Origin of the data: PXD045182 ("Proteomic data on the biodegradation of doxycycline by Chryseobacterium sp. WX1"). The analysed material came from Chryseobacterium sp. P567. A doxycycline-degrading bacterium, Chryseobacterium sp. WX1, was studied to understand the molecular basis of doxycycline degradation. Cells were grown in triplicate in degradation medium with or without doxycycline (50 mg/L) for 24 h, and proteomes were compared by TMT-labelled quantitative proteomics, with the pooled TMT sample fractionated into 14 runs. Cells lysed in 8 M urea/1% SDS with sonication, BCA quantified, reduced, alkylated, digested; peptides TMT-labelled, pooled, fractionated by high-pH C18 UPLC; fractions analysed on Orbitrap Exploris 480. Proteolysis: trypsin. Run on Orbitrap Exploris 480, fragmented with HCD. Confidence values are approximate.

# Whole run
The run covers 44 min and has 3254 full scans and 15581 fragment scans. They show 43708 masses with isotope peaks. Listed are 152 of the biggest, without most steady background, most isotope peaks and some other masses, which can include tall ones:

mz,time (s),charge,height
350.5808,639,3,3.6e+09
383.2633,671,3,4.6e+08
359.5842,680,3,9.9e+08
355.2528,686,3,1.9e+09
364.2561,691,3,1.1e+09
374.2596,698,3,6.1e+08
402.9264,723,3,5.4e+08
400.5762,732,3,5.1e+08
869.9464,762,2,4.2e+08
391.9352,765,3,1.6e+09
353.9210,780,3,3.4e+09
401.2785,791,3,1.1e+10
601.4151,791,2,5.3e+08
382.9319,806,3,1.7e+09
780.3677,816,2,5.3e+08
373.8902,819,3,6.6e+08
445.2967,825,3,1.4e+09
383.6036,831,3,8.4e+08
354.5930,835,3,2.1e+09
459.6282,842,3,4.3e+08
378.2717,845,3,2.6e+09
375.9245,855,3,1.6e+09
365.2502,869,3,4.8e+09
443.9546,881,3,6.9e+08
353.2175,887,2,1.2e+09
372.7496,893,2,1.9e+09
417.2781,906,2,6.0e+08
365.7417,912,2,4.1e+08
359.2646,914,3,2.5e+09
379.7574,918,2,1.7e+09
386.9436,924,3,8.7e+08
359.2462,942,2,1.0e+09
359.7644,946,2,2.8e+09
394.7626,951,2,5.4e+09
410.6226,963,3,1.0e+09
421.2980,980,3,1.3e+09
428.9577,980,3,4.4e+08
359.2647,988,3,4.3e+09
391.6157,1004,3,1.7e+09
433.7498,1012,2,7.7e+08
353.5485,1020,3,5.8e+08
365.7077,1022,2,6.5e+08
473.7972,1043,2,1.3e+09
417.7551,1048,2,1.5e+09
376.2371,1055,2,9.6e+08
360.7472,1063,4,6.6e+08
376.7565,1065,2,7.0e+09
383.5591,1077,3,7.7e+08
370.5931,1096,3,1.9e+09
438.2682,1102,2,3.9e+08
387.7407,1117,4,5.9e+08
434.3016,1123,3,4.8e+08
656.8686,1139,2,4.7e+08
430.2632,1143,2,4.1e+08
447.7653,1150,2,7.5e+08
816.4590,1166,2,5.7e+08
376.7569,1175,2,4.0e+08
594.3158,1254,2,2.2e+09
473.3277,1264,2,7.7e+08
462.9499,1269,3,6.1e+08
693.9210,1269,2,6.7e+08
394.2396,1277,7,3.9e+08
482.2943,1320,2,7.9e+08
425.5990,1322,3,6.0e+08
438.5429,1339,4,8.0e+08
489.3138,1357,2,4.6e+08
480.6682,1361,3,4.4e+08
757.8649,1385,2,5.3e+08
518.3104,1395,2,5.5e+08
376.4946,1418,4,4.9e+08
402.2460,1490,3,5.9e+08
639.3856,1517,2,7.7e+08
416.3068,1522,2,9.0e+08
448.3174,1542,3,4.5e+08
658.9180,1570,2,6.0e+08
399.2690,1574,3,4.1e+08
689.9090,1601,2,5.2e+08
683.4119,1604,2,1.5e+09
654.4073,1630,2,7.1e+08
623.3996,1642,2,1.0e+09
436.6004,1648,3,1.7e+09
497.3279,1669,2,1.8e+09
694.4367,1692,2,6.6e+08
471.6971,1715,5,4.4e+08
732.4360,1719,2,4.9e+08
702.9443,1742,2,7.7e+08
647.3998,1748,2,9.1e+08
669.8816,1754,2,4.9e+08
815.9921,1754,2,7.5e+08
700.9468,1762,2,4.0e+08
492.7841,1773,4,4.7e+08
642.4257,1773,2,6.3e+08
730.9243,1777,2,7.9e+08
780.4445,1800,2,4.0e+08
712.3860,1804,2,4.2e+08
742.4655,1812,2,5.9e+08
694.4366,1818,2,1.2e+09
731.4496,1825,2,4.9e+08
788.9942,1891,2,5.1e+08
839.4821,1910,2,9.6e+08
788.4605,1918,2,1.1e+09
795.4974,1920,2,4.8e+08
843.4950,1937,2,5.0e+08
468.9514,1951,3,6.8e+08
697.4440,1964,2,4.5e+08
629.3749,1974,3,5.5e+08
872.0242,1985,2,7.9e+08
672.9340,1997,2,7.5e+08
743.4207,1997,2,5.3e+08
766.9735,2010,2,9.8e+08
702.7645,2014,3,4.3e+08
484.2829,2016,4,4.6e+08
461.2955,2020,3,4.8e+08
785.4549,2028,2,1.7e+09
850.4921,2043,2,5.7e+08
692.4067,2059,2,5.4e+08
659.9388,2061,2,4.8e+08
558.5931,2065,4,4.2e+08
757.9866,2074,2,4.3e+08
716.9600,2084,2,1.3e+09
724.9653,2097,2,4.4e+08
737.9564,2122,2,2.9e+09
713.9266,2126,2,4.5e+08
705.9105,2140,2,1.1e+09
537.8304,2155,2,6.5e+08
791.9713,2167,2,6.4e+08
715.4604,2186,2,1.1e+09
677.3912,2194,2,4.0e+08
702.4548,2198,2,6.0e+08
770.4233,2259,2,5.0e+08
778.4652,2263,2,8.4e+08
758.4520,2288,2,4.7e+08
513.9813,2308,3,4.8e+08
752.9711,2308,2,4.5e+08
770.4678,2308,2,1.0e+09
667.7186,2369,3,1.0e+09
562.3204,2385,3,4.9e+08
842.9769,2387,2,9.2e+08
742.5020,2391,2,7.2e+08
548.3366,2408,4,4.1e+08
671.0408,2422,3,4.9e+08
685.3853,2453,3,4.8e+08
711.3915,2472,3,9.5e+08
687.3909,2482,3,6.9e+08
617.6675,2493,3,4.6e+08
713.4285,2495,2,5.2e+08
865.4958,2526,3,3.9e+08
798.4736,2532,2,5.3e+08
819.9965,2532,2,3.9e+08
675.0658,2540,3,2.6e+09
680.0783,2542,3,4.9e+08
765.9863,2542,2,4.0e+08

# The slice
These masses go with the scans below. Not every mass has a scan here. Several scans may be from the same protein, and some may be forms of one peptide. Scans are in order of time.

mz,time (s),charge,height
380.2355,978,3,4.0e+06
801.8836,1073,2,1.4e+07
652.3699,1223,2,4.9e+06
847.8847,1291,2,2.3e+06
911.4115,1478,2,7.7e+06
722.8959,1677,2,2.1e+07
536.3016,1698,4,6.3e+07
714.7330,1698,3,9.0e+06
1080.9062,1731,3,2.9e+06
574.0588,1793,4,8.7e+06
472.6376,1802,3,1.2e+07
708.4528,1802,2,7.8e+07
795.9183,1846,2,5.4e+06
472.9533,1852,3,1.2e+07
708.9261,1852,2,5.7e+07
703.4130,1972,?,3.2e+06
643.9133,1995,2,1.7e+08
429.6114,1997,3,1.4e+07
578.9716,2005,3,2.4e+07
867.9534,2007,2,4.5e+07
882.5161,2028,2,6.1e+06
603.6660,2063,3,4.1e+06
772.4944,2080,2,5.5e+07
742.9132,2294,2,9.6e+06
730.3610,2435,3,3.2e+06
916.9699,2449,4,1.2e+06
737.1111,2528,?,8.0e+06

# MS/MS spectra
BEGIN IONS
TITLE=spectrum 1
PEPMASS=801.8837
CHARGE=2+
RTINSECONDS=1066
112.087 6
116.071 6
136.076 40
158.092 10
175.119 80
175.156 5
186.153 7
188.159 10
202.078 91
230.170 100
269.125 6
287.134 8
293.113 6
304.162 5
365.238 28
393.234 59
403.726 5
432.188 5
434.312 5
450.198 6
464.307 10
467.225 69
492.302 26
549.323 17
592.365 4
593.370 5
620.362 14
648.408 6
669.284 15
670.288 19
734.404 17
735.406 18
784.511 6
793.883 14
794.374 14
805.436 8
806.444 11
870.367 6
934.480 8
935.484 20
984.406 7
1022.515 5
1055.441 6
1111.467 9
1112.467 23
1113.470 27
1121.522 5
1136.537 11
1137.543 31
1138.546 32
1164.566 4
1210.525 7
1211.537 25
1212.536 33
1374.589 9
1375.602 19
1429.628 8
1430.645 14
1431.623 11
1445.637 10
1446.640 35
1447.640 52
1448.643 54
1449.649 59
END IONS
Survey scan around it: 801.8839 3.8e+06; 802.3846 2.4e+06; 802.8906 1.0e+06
What it could be:
#1 (+229.16)-YVGANAESDYER (confidence 99%)
From: DUF72 domain-containing protein (EG352_10510, A0AAD1DVR9, Chryseobacterium indologenes)
Labelled peaks: y1 = 175.119 | y2 = 304.162 | y3 = 467.225 | y5 = 669.284 | y10 = 1111.467 | y11 = 1210.525 | b1 = 393.234 | b2 = 492.302 | b3 = 549.323 | b4 = 620.362 | b5 = 734.404 | b6 = 805.436 | b7 = 934.480 | b9 = 1136.537 | y1-NH3 = 158.092 | y2-NH3 = 287.134 | y3-NH3 = 450.198 | a1 = 365.238 | a2 = 464.307 | a4 = 592.365 | R-NH3 immonium = 112.087 | Y immonium = 136.076 | tag ion = 230.170

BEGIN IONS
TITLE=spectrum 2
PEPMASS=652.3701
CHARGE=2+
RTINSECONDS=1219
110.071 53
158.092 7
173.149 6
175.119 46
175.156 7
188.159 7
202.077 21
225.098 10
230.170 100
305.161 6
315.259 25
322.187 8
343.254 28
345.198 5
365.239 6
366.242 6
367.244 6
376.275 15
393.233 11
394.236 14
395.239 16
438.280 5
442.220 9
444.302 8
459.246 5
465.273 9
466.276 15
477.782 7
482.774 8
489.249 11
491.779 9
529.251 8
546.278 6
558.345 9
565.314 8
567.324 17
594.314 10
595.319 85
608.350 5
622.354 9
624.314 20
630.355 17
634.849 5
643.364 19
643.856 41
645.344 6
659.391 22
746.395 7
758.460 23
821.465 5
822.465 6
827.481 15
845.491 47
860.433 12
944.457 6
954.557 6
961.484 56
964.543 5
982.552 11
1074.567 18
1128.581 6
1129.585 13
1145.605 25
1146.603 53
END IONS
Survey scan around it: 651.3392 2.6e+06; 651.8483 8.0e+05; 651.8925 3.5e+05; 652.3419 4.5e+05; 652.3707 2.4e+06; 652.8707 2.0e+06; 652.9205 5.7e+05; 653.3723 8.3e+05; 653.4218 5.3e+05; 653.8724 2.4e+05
What it could be:
#1 (+229.16)-ITNTVSHFR (confidence 99%)
From: DUF72 domain-containing protein (EG352_10510, A0AAD1DVR9, Chryseobacterium indologenes)
Labelled peaks: y1 = 175.119 | y2 = 322.187 | y3 = 459.246 | y4 = 546.278 | y5 = 645.344 | y6 = 746.395 | y7 = 860.433 | y8 = 961.484 | b1 = 343.254 | b2 = 444.302 | b3 = 558.345 | b4 = 659.391 | b5 = 758.460 | b6 = 845.491 | b7 = 982.552 | b7^2 = 491.779 | b8^2 = 565.314 | y1-NH3 = 158.092 | y2-NH3 = 305.161 | y3-NH3 = 442.220 | y4-NH3 = 529.251 | y8-NH3 = 944.457 | b6-H2O = 827.481 | b7-H2O = 964.543 | b7-H2O^2 = 482.774 | a1 = 315.259 | a7 = 954.557 | precursor-H2O^2 = 643.364 | precursor-NH3^2 = 643.856 | int SH = 225.098 | H immonium = 110.071 | tag ion = 230.170

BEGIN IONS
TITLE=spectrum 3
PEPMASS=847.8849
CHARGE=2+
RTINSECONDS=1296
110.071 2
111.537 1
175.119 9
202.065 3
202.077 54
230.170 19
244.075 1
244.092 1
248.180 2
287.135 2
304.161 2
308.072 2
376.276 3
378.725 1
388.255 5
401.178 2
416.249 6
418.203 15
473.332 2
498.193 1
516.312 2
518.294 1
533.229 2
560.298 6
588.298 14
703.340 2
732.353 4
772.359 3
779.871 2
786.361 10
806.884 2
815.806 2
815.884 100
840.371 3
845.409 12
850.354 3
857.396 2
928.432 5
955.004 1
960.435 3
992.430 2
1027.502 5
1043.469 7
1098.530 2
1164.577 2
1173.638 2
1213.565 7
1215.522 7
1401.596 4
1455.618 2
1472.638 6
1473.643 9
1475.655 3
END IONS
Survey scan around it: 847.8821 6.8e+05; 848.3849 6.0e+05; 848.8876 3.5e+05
What it could be:
#1 (+229.16)-WGDM(+15.99)DAAVADNER (confidence 99%)
From: a variant or close relative of Gliding motility lipoprotein GldK (gldK, A0AAD0YZ93, Chryseobacterium indologenes)
Labelled peaks: y1 = 175.119 | y2 = 304.161 | y3 = 418.203 | y4 = 533.229 | y6 = 703.340 | y8 = 845.409 | y9 = 960.435 | b1 = 416.249 | b3 = 588.298 | b5 = 850.354 | b7 = 992.430 | y2-NH3 = 287.135 | y3-NH3 = 401.178 | y10-CH4SO = 1043.469 | y12-CH4SO = 1215.522 | b5-CH4SO = 786.361 | b6-CH4SO = 857.396 | b7-CH4SO = 928.432 | b8-CH4SO = 1027.502 | b10-CH4SO = 1213.565 | a1 = 388.255 | a3 = 560.298 | precursor-CH4SO^2 = 815.884 | tag ion = 230.170

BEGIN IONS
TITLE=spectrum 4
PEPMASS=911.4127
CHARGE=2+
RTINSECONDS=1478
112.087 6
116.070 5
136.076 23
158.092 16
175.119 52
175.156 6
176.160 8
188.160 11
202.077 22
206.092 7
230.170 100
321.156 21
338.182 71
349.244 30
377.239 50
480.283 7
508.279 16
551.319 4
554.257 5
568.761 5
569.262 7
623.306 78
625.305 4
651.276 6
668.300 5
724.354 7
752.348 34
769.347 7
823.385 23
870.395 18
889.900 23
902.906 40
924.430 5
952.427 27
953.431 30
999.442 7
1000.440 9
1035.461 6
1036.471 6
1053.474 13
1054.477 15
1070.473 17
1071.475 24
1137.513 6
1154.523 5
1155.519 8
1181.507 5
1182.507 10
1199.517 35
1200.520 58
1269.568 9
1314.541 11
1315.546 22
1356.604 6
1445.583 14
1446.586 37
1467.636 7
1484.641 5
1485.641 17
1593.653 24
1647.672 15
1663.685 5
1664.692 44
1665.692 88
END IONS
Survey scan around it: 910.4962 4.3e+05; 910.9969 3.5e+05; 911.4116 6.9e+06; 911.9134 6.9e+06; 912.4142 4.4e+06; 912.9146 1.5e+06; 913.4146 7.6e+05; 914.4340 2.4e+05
What it could be:
#1 (+229.16)-FMDEAETTNSEYR (confidence 99%)
From: Gliding motility lipoprotein GldK (gldK, A0AAD0YZ93, Chryseobacterium indologenes)
Labelled peaks: y1 = 175.119 | y2 = 338.182 | y4 = 554.257 | y5 = 668.300 | y6 = 769.347 | y7 = 870.395 | y8 = 999.442 | y9 = 1070.473 | y10 = 1199.517 | y11 = 1314.541 | y12 = 1445.583 | b1 = 377.239 | b2 = 508.279 | b3 = 623.306 | b4 = 752.348 | b5 = 823.385 | b6 = 952.427 | b7 = 1053.474 | b8 = 1154.523 | b11 = 1484.641 | y1-NH3 = 158.092 | y2-NH3 = 321.156 | y5-NH3 = 651.276 | y10-H2O = 1181.507 | b7-H2O = 1035.461 | a1 = 349.244 | a2 = 480.283 | a4 = 724.354 | a6 = 924.430 | precursor-NH3^2 = 902.906 | R-NH3 immonium = 112.087 | Y immonium = 136.076 | tag ion = 230.170 | b6 13C = 953.431 | y8 13C = 1000.440 | b7-H2O 13C = 1036.471 | b7 13C = 1054.477

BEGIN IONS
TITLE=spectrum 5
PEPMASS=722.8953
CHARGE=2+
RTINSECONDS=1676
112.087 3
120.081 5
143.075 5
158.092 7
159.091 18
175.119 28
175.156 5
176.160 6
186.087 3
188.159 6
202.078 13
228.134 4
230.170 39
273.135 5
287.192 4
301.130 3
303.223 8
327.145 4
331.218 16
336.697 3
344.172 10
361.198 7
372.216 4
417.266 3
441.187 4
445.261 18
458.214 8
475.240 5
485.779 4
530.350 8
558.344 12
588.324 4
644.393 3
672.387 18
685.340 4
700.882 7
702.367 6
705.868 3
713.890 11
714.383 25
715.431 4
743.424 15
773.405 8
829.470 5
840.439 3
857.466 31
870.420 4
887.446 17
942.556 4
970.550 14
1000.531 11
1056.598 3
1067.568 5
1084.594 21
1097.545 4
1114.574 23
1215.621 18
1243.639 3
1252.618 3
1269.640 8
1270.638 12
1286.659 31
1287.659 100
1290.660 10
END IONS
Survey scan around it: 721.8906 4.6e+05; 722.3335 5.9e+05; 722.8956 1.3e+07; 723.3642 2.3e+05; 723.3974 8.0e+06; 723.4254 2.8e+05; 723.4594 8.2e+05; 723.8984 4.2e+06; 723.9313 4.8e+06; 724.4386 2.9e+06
What it could be:
#1 (+229.16)-TNLNANLNWR (confidence 99%)
From: TonB-dependent receptor (EU348_09535, A0A411DM21, Chryseobacterium indologenes)
Labelled peaks: y1 = 175.119 | y2 = 361.198 | y3 = 475.240 | y4 = 588.324 | y5 = 702.367 | y6 = 773.405 | y7 = 887.446 | y8 = 1000.531 | y9 = 1114.574 | b1 = 331.218 | b2 = 445.261 | b3 = 558.344 | b4 = 672.387 | b5 = 743.424 | b6 = 857.466 | b7 = 970.550 | b8 = 1084.594 | y1-NH3 = 158.092 | y2-NH3 = 344.172 | y3-NH3 = 458.214 | y5-NH3 = 685.340 | y7-NH3 = 870.420 | y9-NH3 = 1097.545 | b6-NH3 = 840.439 | b8-NH3 = 1067.568 | a1 = 303.223 | a2 = 417.266 | a3 = 530.350 | a4 = 644.393 | a5 = 715.431 | a6 = 829.470 | a7 = 942.556 | a8 = 1056.598 | precursor-H2O^2 = 713.890 | precursor-NH3^2 = 714.383 | int NA = 186.087 | int NL = 228.134 | int NW-CO = 273.135 | int NW = 301.130 | R-NH3 immonium = 112.087 | W immonium = 159.091 | tag ion = 230.170

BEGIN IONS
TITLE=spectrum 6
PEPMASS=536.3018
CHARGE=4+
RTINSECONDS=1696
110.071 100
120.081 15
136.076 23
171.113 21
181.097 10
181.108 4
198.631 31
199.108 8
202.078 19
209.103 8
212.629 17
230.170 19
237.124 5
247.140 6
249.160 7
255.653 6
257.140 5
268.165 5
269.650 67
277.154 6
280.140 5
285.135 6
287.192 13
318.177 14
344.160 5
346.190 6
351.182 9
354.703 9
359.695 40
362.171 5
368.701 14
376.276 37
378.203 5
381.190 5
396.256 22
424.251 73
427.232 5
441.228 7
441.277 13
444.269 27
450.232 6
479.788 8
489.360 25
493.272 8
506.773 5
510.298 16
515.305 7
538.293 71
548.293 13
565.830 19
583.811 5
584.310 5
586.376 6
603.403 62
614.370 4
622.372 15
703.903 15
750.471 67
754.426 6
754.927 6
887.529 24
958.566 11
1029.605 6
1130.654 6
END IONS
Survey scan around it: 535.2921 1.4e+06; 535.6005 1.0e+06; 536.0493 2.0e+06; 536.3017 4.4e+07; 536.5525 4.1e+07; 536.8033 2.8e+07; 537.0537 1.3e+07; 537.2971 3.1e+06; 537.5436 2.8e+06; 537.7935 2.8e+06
What it could be:
#1 (+229.16)-GHNPTYLTAAHFNLK(+229.16) (confidence 99%)
From: Glycerol-3-phosphate dehydrogenase (EU348_14760, A0A411DU34, Chryseobacterium indologenes)
Labelled peaks: y1 = 376.276 | y2 = 489.360 | y3 = 603.403 | y4 = 750.471 | y5 = 887.529 | y5^2 = 444.269 | y6 = 958.566 | y6^2 = 479.788 | y7 = 1029.605 | y7^2 = 515.305 | y8 = 1130.654 | y8^2 = 565.830 | y9^2 = 622.372 | y10^2 = 703.903 | y11^2 = 754.426 | b1 = 287.192 | b2 = 424.251 | b2^2 = 212.629 | b3 = 538.293 | b3^2 = 269.650 | b4^2 = 318.177 | b5^2 = 368.701 | b6^2 = 450.232 | b7^2 = 506.773 | y3-NH3 = 586.376 | b5-H2O^2 = 359.695 | b6-H2O^2 = 441.228 | b8-H2O^2 = 548.293 | b9-H2O^2 = 583.811 | a2 = 396.256 | a3 = 510.298 | int PT-CO = 171.113 | int PT-H2O = 181.097 | int AH-CO = 181.108 | int PT = 199.108 | int AH = 209.103 | int YL-CO = 249.160 | int HF-CO = 257.140 | int YL = 277.154 | int AAH = 280.140 | int HF = 285.135 | int PTY-H2O = 344.160 | int PTY = 362.171 | int TYL = 378.203 | int TAAH = 381.190 | H immonium = 110.071 | F immonium = 120.081 | Y immonium = 136.076 | tag ion = 230.170 | b9-H2O^2 13C = 584.310 | y11^2 13C = 754.927

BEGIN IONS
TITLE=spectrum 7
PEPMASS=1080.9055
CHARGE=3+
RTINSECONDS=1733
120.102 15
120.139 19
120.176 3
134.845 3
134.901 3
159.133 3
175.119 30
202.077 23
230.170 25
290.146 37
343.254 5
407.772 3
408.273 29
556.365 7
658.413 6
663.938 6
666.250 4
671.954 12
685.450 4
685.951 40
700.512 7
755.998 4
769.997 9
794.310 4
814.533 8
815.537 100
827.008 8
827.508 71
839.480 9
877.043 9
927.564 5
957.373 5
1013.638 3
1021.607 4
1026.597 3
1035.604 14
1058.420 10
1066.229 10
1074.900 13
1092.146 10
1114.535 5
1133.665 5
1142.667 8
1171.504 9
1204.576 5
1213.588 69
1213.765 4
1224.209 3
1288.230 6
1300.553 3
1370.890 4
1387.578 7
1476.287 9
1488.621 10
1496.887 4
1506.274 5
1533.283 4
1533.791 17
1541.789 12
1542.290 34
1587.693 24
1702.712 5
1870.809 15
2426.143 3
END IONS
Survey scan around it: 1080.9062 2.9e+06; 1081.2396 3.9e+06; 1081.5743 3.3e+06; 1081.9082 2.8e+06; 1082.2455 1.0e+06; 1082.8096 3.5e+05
What it could be:
#1 (+229.16)-LK(+229.16)DPTK(+229.16)PADVTSEITYQTC(+57.02)DDR (confidence 99%)
From: a variant or close relative of Thioredoxin family protein (EU348_01840, A0A411DHY6, Chryseobacterium indologenes)
Labelled peaks: y1 = 175.119 | y2 = 290.146 | y5 = 666.250 | y6 = 794.310 | y7 = 957.373 | y8 = 1058.420 | y9 = 1171.504 | y10 = 1300.553 | y11 = 1387.578 | y12 = 1488.621 | y13 = 1587.693 | y14 = 1702.712 | y16 = 1870.809 | y17^2 = 1114.535 | y19^2 = 1213.588 | b1 = 343.254 | b2 = 700.512 | b3 = 815.537 | b3^2 = 408.273 | b5 = 1013.638 | b6 = 1370.890 | b6^2 = 685.951 | b8^2 = 769.997 | b9^2 = 827.508 | b10^2 = 877.043 | b11^2 = 927.564 | b13^2 = 1035.604 | b14^2 = 1092.146 | b15^2 = 1142.667 | b16^2 = 1224.209 | b17^2 = 1288.230 | b20^2 = 1476.287 | b21^2 = 1533.791 | y19-H2O^2 = 1204.576 | b13-H2O^2 = 1026.597 | b15-H2O^2 = 1133.665 | precursor-H2O^3 = 1074.900 | int PTK(+229.16) = 556.365 | int PTK(+229.16)PAD = 839.480 | tag ion = 230.170

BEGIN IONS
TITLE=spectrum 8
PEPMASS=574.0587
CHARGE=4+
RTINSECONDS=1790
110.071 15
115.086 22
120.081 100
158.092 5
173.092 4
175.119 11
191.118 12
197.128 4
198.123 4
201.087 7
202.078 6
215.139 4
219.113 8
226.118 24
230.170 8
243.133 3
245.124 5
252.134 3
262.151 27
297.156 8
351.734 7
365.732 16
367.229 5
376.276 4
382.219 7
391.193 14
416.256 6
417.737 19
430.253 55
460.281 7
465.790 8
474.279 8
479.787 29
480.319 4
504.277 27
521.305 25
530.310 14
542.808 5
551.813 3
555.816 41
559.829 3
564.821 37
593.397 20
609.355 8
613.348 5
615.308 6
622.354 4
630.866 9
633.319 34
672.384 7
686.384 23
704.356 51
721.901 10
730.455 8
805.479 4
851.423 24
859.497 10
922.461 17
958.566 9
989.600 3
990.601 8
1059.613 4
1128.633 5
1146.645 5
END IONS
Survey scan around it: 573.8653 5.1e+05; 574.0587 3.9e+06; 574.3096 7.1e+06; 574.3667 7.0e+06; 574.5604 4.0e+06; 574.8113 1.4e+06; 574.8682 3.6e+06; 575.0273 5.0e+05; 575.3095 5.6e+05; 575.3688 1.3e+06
What it could be:
#1 (+229.16)-HLIHEVTSPQAFAELESR (confidence 99%)
From: 3-isopropylmalate dehydratase large subunit (leuC, A0A411DN13, Chryseobacterium indologenes)
Labelled peaks: y1 = 175.119 | y2 = 262.151 | y3 = 391.193 | y4 = 504.277 | y5 = 633.319 | y6 = 704.356 | y7 = 851.423 | y8 = 922.461 | b1 = 367.229 | b3 = 593.397 | b4 = 730.455 | b4^2 = 365.732 | b5 = 859.497 | b5^2 = 430.253 | b6 = 958.566 | b6^2 = 479.787 | b7 = 1059.613 | b7^2 = 530.310 | b8 = 1146.645 | b9^2 = 622.354 | b10^2 = 686.384 | b11^2 = 721.901 | y1-NH3 = 158.092 | y2-NH3 = 245.124 | y5-H2O = 615.308 | b7-H2O^2 = 521.305 | b8-H2O = 1128.633 | b8-H2O^2 = 564.821 | b9-H2O^2 = 613.348 | int AE-CO = 173.092 | int AF-CO = 191.118 | int PQ-CO = 198.123 | int AE = 201.087 | int EL-CO = 215.139 | int AF = 219.113 | int PQ = 226.118 | int EL = 243.133 | int PQA = 297.156 | H immonium = 110.071 | F immonium = 120.081 | tag ion = 230.170

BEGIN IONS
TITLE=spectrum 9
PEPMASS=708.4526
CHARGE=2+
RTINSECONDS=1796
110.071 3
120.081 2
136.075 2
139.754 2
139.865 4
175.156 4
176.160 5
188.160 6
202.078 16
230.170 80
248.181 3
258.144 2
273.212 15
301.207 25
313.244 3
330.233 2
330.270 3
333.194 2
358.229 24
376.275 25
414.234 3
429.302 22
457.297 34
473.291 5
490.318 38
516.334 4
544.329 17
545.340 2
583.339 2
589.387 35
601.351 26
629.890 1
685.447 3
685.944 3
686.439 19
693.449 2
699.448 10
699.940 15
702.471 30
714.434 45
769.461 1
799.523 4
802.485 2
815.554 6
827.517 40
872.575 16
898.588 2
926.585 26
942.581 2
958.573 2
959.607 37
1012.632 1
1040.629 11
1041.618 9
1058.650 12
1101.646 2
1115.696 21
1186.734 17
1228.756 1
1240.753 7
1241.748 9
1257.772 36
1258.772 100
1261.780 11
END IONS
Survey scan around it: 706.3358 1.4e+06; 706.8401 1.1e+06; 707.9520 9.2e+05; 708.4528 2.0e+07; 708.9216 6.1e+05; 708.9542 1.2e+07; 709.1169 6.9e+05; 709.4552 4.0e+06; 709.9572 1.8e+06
What it could be:
#1 (+229.16)-AGVSGIIVNK(+229.16) (confidence 99%)
From: TonB-dependent receptor (EU348_09535, A0A411DM21, Chryseobacterium indologenes)
Labelled peaks: y1 = 376.275 | y2 = 490.318 | y3 = 589.387 | y4 = 702.471 | y5 = 815.554 | y6 = 872.575 | y7 = 959.607 | y9 = 1115.696 | b1 = 301.207 | b2 = 358.229 | b3 = 457.297 | b4 = 544.329 | b5 = 601.351 | b6 = 714.434 | b7 = 827.517 | b8 = 926.585 | b9 = 1040.629 | y2-NH3 = 473.291 | y4-NH3 = 685.447 | y7-NH3 = 942.581 | b5-H2O = 583.339 | a1 = 273.212 | a2 = 330.233 | a3 = 429.302 | a4 = 516.334 | a6 = 686.439 | a7 = 799.523 | a8 = 898.588 | a9 = 1012.632 | precursor-H2O^2 = 699.448 | precursor-NH3^2 = 699.940 | int SGI = 258.144 | tag ion = 230.170

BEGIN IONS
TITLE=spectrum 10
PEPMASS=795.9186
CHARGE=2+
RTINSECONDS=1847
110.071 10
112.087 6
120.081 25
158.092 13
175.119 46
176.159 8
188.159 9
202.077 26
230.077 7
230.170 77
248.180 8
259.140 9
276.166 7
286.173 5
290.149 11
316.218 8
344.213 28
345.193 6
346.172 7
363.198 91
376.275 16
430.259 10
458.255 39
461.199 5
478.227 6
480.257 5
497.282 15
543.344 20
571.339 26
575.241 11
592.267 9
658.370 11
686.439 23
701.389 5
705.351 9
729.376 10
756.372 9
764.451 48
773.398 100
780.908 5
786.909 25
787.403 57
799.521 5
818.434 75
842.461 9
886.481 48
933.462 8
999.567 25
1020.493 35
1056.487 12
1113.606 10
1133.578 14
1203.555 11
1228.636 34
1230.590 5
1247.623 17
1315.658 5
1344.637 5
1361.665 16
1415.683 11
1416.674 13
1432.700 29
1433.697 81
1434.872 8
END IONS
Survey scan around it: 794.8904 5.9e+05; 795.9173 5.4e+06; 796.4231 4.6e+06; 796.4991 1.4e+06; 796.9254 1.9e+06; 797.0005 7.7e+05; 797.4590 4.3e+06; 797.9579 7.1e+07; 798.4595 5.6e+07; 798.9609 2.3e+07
What it could be:
#1 (+229.16)-NNISDLINDSTR (confidence 99%)
From: Recombinase (EU348_02885, A0A411DIK4, Chryseobacterium indologenes)
Labelled peaks: y1 = 175.119 | y2 = 276.166 | y3 = 363.198 | y4 = 478.227 | y5 = 592.267 | y6 = 705.351 | y7 = 818.434 | y8 = 933.462 | y9 = 1020.493 | y10 = 1133.578 | y11 = 1247.623 | b1 = 344.213 | b2 = 458.255 | b3 = 571.339 | b4 = 658.370 | b5 = 773.398 | b6 = 886.481 | b7 = 999.567 | b8 = 1113.606 | b9 = 1228.636 | b10 = 1315.658 | y1-NH3 = 158.092 | y2-NH3 = 259.140 | y3-NH3 = 346.172 | y4-NH3 = 461.199 | y5-NH3 = 575.241 | y11-NH3 = 1230.590 | b5-NH3 = 756.372 | a1 = 316.218 | a2 = 430.259 | a3 = 543.344 | precursor-H2O^2 = 786.909 | precursor-NH3^2 = 787.403 | int ND = 230.077 | R-NH3 immonium = 112.087 | tag ion = 230.170

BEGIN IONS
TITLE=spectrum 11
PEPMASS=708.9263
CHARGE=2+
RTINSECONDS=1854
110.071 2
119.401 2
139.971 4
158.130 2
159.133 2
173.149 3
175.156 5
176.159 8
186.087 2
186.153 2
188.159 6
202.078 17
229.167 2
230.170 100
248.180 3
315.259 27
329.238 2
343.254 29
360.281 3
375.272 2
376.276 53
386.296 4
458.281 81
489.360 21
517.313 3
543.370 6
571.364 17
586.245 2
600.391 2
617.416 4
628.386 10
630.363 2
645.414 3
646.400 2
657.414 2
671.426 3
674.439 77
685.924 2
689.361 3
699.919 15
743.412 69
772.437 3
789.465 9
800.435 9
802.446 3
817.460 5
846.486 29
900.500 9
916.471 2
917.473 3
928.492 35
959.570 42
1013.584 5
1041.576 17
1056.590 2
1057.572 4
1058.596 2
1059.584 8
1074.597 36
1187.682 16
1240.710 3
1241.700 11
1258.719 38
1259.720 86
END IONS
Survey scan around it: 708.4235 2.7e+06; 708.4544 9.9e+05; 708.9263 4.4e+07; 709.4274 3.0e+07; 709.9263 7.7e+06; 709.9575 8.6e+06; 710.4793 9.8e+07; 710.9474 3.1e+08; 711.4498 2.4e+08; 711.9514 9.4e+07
What it could be:
#1 (+229.16)-IDLGDGQIK(+229.16) (confidence 99%)
From: Thioredoxin family protein (EU348_01840, A0A411DHY6, Chryseobacterium indologenes)
Labelled peaks: y1 = 376.276 | y2 = 489.360 | y3 = 617.416 | y4 = 674.439 | y5 = 789.465 | y6 = 846.486 | y7 = 959.570 | y8 = 1074.597 | b1 = 343.254 | b2 = 458.281 | b3 = 571.364 | b4 = 628.386 | b5 = 743.412 | b6 = 800.435 | b7 = 928.492 | b8 = 1041.576 | y3-NH3 = 600.391 | y4-NH3 = 657.414 | y5-NH3 = 772.437 | y8-H2O = 1056.590 | y8-NH3 = 1057.572 | a1 = 315.259 | a3 = 543.370 | a7 = 900.500 | a8 = 1013.584 | precursor-H2O^2 = 699.919 | int GQ = 186.087 | tag ion = 230.170

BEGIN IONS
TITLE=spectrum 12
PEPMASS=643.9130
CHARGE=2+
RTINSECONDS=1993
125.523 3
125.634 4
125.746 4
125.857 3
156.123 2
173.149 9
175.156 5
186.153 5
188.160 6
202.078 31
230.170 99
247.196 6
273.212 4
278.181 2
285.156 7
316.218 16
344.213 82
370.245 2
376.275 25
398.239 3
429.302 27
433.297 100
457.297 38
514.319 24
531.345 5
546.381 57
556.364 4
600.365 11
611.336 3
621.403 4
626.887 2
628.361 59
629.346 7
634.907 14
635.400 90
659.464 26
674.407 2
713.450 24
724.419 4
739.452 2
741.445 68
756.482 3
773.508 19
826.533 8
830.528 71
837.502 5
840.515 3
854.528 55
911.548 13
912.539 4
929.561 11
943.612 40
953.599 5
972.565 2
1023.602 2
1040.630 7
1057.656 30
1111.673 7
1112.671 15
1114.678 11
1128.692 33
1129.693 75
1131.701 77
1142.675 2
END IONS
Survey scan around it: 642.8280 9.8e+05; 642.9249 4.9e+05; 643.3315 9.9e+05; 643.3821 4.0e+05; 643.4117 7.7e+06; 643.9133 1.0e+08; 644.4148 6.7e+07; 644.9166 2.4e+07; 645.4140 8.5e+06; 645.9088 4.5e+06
What it could be:
#1 (+229.16)-NLGNLIGK(+229.16) (confidence 99%)
From: Glycerol-3-phosphate dehydrogenase (EU348_14760, A0A411DU34, Chryseobacterium indologenes)
Labelled peaks: y1 = 376.275 | y2 = 433.297 | y3 = 546.381 | y4 = 659.464 | y5 = 773.508 | y6 = 830.528 | y7 = 943.612 | b1 = 344.213 | b2 = 457.297 | b3 = 514.319 | b4 = 628.361 | b5 = 741.445 | b6 = 854.528 | b7 = 911.548 | y5-NH3 = 756.482 | b4-NH3 = 611.336 | b5-NH3 = 724.419 | b6-NH3 = 837.502 | a1 = 316.218 | a2 = 429.302 | a4 = 600.365 | a5 = 713.450 | a6 = 826.533 | precursor-H2O^2 = 634.907 | precursor-NH3^2 = 635.400 | int LGN = 285.156 | int LGNL = 398.239 | tag ion = 230.170

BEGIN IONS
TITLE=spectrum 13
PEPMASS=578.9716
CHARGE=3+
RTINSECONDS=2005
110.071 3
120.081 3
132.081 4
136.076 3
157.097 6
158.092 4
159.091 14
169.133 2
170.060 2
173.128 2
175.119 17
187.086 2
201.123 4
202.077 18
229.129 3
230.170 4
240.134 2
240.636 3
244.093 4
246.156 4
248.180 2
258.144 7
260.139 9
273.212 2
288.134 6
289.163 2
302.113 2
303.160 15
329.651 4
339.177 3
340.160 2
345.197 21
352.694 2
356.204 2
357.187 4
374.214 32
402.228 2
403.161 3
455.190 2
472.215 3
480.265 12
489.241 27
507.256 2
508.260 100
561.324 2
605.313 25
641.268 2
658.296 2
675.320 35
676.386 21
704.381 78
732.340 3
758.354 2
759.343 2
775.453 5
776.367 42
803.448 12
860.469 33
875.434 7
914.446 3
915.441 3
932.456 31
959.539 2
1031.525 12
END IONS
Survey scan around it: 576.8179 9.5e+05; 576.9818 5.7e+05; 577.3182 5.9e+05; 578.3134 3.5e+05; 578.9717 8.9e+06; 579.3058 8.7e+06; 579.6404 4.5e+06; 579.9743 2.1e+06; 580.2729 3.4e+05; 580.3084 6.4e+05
What it could be:
#1 (+229.16)-DYPVVGVTWDQAR (confidence 99%)
From: Gliding motility lipoprotein GldK (gldK, A0AAD0YZ93, Chryseobacterium indologenes) (or a close relative)
Labelled peaks: y1 = 175.119 | y2 = 246.156 | y3 = 374.214 | y4 = 489.241 | y5 = 675.320 | y6 = 776.367 | y7 = 875.434 | y8 = 932.456 | y9 = 1031.525 | b1 = 345.197 | b2 = 508.260 | b3 = 605.313 | b4 = 704.381 | b5 = 803.448 | b6 = 860.469 | b7 = 959.539 | y1-NH3 = 158.092 | y2-NH3 = 229.129 | y3-H2O = 356.204 | y3-NH3 = 357.187 | y4-NH3 = 472.215 | y5-NH3 = 658.296 | y5-NH3^2 = 329.651 | y6-H2O = 758.354 | y6-NH3 = 759.343 | y8-H2O = 914.446 | y9-H2O^2 = 507.256 | a2 = 480.265 | a4 = 676.386 | a5 = 775.453 | int VG = 157.097 | int VT-CO = 173.128 | int VT = 201.123 | int GVT-H2O = 240.134 | int DQ = 244.093 | int GVT = 258.144 | int TW-CO = 260.139 | int TW = 288.134 | int WD = 302.113 | int TWD = 403.161 | Y immonium = 136.076 | W immonium = 159.091 | tag ion = 230.170

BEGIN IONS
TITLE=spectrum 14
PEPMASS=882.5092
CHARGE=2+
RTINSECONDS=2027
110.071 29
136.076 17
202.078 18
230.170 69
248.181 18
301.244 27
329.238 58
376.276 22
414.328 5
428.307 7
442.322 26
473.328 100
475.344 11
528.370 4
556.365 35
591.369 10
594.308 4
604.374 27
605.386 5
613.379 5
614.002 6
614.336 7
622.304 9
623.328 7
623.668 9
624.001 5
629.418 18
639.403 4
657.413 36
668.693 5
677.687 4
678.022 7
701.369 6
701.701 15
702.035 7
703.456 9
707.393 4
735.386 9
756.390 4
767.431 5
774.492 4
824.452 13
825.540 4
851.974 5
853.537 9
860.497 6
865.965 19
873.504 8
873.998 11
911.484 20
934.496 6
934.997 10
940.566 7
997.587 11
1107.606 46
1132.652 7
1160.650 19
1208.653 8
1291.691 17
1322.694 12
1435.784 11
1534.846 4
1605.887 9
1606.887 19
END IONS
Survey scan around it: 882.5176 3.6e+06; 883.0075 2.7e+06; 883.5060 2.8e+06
What it could be:
#1 (+229.16)-VINTPVSGYMPK(+229.16) (confidence 99%)
From: Thioredoxin family protein (EU348_01840, A0A411DHY6, Chryseobacterium indologenes)
Labelled peaks: y1 = 376.276 | y2 = 473.328 | y3 = 604.374 | y4 = 767.431 | y5 = 824.452 | y6 = 911.484 | y8 = 1107.606 | y9 = 1208.653 | y10 = 1322.694 | y11 = 1435.784 | b1 = 329.238 | b2 = 442.322 | b3 = 556.365 | b4 = 657.413 | b6 = 853.537 | b7 = 940.566 | b8 = 997.587 | b9 = 1160.650 | b10 = 1291.691 | b4-H2O = 639.403 | a1 = 301.244 | a2 = 414.328 | a3 = 528.370 | a4 = 629.418 | a6 = 825.540 | a9 = 1132.652 | precursor-H2O^2 = 873.504 | precursor-NH3^2 = 873.998 | Y immonium = 136.076 | tag ion = 230.170

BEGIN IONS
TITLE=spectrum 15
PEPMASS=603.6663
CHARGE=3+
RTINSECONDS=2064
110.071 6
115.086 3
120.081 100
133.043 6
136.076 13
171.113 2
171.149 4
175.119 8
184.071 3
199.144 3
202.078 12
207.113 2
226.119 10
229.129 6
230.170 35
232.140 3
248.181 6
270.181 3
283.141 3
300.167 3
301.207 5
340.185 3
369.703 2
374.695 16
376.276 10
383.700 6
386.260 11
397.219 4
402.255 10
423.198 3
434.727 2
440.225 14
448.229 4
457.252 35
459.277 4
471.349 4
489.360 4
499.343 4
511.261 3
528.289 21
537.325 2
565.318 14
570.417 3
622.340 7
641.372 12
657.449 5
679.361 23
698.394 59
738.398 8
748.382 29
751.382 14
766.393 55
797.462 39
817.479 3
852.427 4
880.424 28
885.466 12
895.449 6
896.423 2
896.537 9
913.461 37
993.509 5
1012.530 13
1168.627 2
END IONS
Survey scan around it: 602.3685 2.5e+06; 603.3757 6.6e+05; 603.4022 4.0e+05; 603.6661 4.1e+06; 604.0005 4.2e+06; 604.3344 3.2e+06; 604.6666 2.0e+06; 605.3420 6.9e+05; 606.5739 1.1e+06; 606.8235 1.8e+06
What it could be:
#1 (+229.16)-ATYNSFVVGLAPQGR (confidence 99%)
From: DUF2931 family protein (EU348_04375, A0A411DJF2, Chryseobacterium indologenes)
Labelled peaks: y1 = 175.119 | y2 = 232.140 | y4 = 457.252 | y4^2 = 229.129 | y5 = 528.289 | y6 = 641.372 | y7 = 698.394 | y8 = 797.462 | y9 = 896.537 | b1 = 301.207 | b2 = 402.255 | b3 = 565.318 | b4 = 679.361 | b5 = 766.393 | b6 = 913.461 | b7 = 1012.530 | b9 = 1168.627 | y4-NH3 = 440.225 | y5-NH3 = 511.261 | b5-H2O = 748.382 | b6-H2O = 895.449 | a3 = 537.325 | a5 = 738.398 | a6 = 885.466 | int GL = 171.113 | int VV-CO = 171.149 | int VV = 199.144 | int PQ = 226.119 | int VGL = 270.181 | int PQG = 283.141 | F immonium = 120.081 | Y immonium = 136.076 | tag ion = 230.170

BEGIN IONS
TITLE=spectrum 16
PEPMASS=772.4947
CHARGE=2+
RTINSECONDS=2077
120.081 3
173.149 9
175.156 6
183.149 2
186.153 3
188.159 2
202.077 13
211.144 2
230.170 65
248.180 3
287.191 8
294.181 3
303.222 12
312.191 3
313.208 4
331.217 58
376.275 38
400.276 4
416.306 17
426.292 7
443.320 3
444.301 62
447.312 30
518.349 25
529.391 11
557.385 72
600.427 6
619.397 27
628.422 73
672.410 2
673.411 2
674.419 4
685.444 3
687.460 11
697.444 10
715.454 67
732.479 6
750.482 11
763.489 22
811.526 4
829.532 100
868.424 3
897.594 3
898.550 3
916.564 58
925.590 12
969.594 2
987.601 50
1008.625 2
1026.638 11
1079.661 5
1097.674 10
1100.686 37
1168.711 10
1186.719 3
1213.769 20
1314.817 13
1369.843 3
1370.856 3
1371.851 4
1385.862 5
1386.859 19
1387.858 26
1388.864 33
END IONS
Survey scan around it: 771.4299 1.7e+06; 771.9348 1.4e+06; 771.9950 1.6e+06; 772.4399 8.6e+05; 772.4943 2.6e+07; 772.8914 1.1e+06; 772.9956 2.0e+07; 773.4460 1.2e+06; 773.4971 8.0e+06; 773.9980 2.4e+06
What it could be:
#1 (+229.16)-TILASPLTAAK(+229.16) (confidence 99%)
From: 3-isopropylmalate dehydratase large subunit (leuC, A0A411DN13, Chryseobacterium indologenes)
Labelled peaks: y1 = 376.275 | y2 = 447.312 | y3 = 518.349 | y4 = 619.397 | y5 = 732.479 | y6 = 829.532 | y7 = 916.564 | y8 = 987.601 | y9 = 1100.686 | y10 = 1213.769 | b1 = 331.217 | b2 = 444.301 | b3 = 557.385 | b4 = 628.422 | b5 = 715.454 | b7 = 925.590 | b8 = 1026.638 | b9 = 1097.674 | b10 = 1168.711 | y6-H2O = 811.526 | y7-H2O = 898.550 | y8-H2O = 969.594 | b2-H2O = 426.292 | b5-H2O = 697.444 | b8-H2O = 1008.625 | b9-H2O = 1079.661 | a1 = 303.222 | a2 = 416.306 | a3 = 529.391 | a4 = 600.427 | a5 = 687.460 | a7 = 897.594 | precursor-H2O^2 = 763.489 | int PL-CO = 183.149 | int PL = 211.144 | int PLT-H2O = 294.181 | int PLT = 312.191 | tag ion = 230.170

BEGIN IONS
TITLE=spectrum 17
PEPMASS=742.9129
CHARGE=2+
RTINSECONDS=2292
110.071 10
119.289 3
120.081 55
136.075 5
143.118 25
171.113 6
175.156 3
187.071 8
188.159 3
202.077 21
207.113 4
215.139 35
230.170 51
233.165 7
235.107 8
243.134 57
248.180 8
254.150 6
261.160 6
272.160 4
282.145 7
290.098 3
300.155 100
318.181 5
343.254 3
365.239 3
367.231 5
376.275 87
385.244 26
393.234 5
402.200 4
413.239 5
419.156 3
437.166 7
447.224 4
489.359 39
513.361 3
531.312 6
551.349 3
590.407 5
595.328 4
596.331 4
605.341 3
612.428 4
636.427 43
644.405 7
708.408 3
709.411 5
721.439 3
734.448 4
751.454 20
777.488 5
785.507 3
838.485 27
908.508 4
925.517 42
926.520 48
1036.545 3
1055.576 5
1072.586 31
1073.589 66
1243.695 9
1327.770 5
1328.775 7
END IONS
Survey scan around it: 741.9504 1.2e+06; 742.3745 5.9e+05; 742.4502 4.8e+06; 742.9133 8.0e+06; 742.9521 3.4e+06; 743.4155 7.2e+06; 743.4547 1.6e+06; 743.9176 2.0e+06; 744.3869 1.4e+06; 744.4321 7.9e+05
What it could be:
#1 LEGIFSSDFIK(+229.16) (confidence 99%)
From: Glycerol-3-phosphate dehydrogenase (EU348_14760, A0A411DU34, Chryseobacterium indologenes)
Labelled peaks: y1 = 376.275 | y2 = 489.359 | y3 = 636.427 | y4 = 751.454 | y5 = 838.485 | y6 = 925.517 | y7 = 1072.586 | b2 = 243.134 | b3 = 300.155 | b4 = 413.239 | b3-H2O = 282.145 | a2 = 215.139 | a3 = 272.160 | a4 = 385.244 | int GI-CO = 143.118 | int GI = 171.113 | int EG = 187.071 | int FS-CO = 207.113 | int IF-CO = 233.165 | int FS = 235.107 | int IF = 261.160 | int SSD = 290.098 | int GIF = 318.181 | int FSSD = 437.166 | int EGIF = 447.224 | F immonium = 120.081 | tag ion = 230.170 | y6 13C = 926.520

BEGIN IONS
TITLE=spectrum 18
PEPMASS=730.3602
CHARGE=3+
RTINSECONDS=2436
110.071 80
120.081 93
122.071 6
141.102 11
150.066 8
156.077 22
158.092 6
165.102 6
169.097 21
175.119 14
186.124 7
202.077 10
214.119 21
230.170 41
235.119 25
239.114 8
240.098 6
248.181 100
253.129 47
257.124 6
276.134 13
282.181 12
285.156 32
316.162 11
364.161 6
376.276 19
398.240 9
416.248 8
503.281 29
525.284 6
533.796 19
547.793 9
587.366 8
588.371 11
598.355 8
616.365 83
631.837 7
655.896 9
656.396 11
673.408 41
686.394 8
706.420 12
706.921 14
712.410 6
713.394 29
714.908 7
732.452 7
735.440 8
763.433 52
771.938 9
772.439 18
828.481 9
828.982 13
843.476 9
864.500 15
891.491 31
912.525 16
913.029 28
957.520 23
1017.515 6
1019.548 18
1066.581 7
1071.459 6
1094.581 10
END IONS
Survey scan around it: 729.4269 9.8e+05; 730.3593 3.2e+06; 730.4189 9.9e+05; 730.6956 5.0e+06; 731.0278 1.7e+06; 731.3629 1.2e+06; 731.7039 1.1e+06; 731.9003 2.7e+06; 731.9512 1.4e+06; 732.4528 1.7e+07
What it could be:
#1 (+229.16)-WSLFQQVNFNNNSQPH (confidence 99%)
From: Thioredoxin family protein (EU348_01840, A0A411DHY6, Chryseobacterium indologenes)
Labelled peaks: y1 = 156.077 | y2 = 253.129 | y9 = 1071.459 | b1 = 416.248 | b2 = 503.281 | b3 = 616.365 | b4 = 763.433 | b5 = 891.491 | b6 = 1019.548 | y2-H2O = 235.119 | y3-NH3 = 364.161 | b3-H2O = 598.355 | a3 = 588.371 | a4 = 735.440 | H immonium = 110.071 | F immonium = 120.081 | tag ion = 230.170

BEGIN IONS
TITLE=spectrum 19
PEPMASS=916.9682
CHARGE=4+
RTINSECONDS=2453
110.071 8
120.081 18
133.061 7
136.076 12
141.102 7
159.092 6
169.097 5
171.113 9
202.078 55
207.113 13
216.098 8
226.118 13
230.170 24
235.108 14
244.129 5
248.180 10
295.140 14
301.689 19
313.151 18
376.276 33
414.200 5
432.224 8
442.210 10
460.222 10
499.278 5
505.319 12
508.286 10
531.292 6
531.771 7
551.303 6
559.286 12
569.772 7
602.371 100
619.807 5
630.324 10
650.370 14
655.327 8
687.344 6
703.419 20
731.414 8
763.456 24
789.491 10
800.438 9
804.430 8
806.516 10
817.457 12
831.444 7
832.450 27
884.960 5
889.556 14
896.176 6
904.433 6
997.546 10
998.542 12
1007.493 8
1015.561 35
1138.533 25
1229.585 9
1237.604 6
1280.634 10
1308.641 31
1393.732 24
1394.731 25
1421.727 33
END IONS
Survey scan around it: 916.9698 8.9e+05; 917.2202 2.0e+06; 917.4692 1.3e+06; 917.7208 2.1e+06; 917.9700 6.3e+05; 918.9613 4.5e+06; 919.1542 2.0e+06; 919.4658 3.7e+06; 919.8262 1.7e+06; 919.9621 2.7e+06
What it could be:
#1 SFVAERPYGMVAIPAGSFVAGLADQDPTNTPEK(+229.16) (confidence 90%)
From: Gliding motility lipoprotein GldK (gldK, A0AAD0YZ93, Chryseobacterium indologenes)
Labelled peaks: y1 = 376.276 | y2 = 505.319 | y3 = 602.371 | y3^2 = 301.689 | y4 = 703.419 | y5 = 817.457 | y7 = 1015.561 | y7^2 = 508.286 | y10^2 = 687.344 | b2 = 235.108 | b9 = 1007.493 | b10 = 1138.533 | b10^2 = 569.772 | b11 = 1237.604 | b12 = 1308.641 | b13 = 1421.727 | y5-NH3 = 800.438 | y7-H2O = 997.546 | y7-NH3 = 998.542 | y7-H2O^2 = 499.278 | a2 = 207.113 | a13 = 1393.732 | int PA-CO = 141.102 | int PA = 169.097 | int VA = 171.113 | int TN = 216.098 | int PAG = 226.118 | int PTN-H2O = 295.140 | int PTN = 313.151 | int PTNT = 414.200 | int PAGSF = 460.222 | int PAGSFV = 559.286 | F immonium = 120.081 | Y immonium = 136.076 | tag ion = 230.170 | a13 13C = 1394.731

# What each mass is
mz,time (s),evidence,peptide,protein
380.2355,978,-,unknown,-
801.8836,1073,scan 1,(+229.16)-YVGANAESDYER,DUF72 domain-containing protein (A0AAD1DVR9)
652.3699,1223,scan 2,(+229.16)-ITNTVSHFR,DUF72 domain-containing protein (A0AAD1DVR9)
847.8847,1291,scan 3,(+229.16)-WGDM(+15.99)DAAVADNER,a variant or close relative of gldK
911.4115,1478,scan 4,(+229.16)-FMDEAETTNSEYR,gldK
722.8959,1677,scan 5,(+229.16)-TNLNANLNWR,TonB-dependent receptor (A0A411DM21)
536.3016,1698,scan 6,(+229.16)-GHNPTYLTAAHFNLK(+229.16),Glycerol-3-phosphate dehydrogenase (A0A411DU34)
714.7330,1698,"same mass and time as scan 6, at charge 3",(+229.16)-GHNPTYLTAAHFNLK(+229.16),Glycerol-3-phosphate dehydrogenase (A0A411DU34)
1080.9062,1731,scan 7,(+229.16)-LK(+229.16)DPTK(+229.16)PADVTSEITYQTC(+57.02)DDR,a variant or close relative of Thioredoxin family protein (A0A411DHY6)
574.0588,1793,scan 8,(+229.16)-HLIHEVTSPQAFAELESR,leuC
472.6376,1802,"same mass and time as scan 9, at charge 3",(+229.16)-AGVSGIIVNK(+229.16),TonB-dependent receptor (A0A411DM21)
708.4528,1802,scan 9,(+229.16)-AGVSGIIVNK(+229.16),TonB-dependent receptor (A0A411DM21)
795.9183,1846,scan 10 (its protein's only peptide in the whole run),(+229.16)-NNISDLINDSTR,Recombinase (A0A411DIK4) (rests on one peptide)
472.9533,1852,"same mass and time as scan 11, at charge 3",(+229.16)-IDLGDGQIK(+229.16),Thioredoxin family protein (A0A411DHY6)
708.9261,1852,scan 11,(+229.16)-IDLGDGQIK(+229.16),Thioredoxin family protein (A0A411DHY6)
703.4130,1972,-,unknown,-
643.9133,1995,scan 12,(+229.16)-NLGNLIGK(+229.16),Glycerol-3-phosphate dehydrogenase (A0A411DU34)
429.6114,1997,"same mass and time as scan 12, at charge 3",(+229.16)-NLGNLIGK(+229.16),Glycerol-3-phosphate dehydrogenase (A0A411DU34)
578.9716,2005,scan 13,(+229.16)-DYPVVGVTWDQAR,gldK (or a close relative)
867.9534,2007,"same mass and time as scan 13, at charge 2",(+229.16)-DYPVVGVTWDQAR,gldK (or a close relative)
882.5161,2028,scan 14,(+229.16)-VINTPVSGYMPK(+229.16),Thioredoxin family protein (A0A411DHY6)
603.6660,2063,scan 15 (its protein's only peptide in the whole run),(+229.16)-ATYNSFVVGLAPQGR,DUF2931 family protein (A0A411DJF2) (rests on one peptide)
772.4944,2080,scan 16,(+229.16)-TILASPLTAAK(+229.16),leuC
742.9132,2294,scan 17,LEGIFSSDFIK(+229.16),Glycerol-3-phosphate dehydrogenase (A0A411DU34)
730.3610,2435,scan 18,(+229.16)-WSLFQQVNFNNNSQPH,Thioredoxin family protein (A0A411DHY6)
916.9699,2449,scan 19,SFVAERPYGMVAIPAGSFVAGLADQDPTNTPEK(+229.16),gldK
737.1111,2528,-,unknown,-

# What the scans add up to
- Scans 1 and 2: 2 peptides of DUF72 domain-containing protein (EG352_10510, A0AAD1DVR9, Chryseobacterium indologenes). These scans cover residues 103-111 and 221-232 of its 296 residues.
- Scans 3, 4, 13 and 19: 4 peptides of Gliding motility lipoprotein GldK (gldK, A0AAD0YZ93, Chryseobacterium indologenes) or of its close relatives.
- Scans 5 and 9: 2 peptides of TonB-dependent receptor (EU348_09535, A0A411DM21, Chryseobacterium indologenes). These scans cover residues 34-43 and 266-275 of its 860 residues.
- Scans 6, 12 and 17: 3 peptides of Glycerol-3-phosphate dehydrogenase (EU348_14760, A0A411DU34, Chryseobacterium indologenes). These scans cover residues 62-76, 182-192 and 276-283 of its 346 residues.
- Scans 7, 11, 14 and 18: 4 peptides of Thioredoxin family protein (EU348_01840, A0A411DHY6, Chryseobacterium indologenes) or of its close relatives.
- Scans 8 and 16: 2 peptides of 3-isopropylmalate dehydratase large subunit (leuC, A0A411DN13, Chryseobacterium indologenes). These scans cover residues 33-50 and 438-448 of its 462 residues.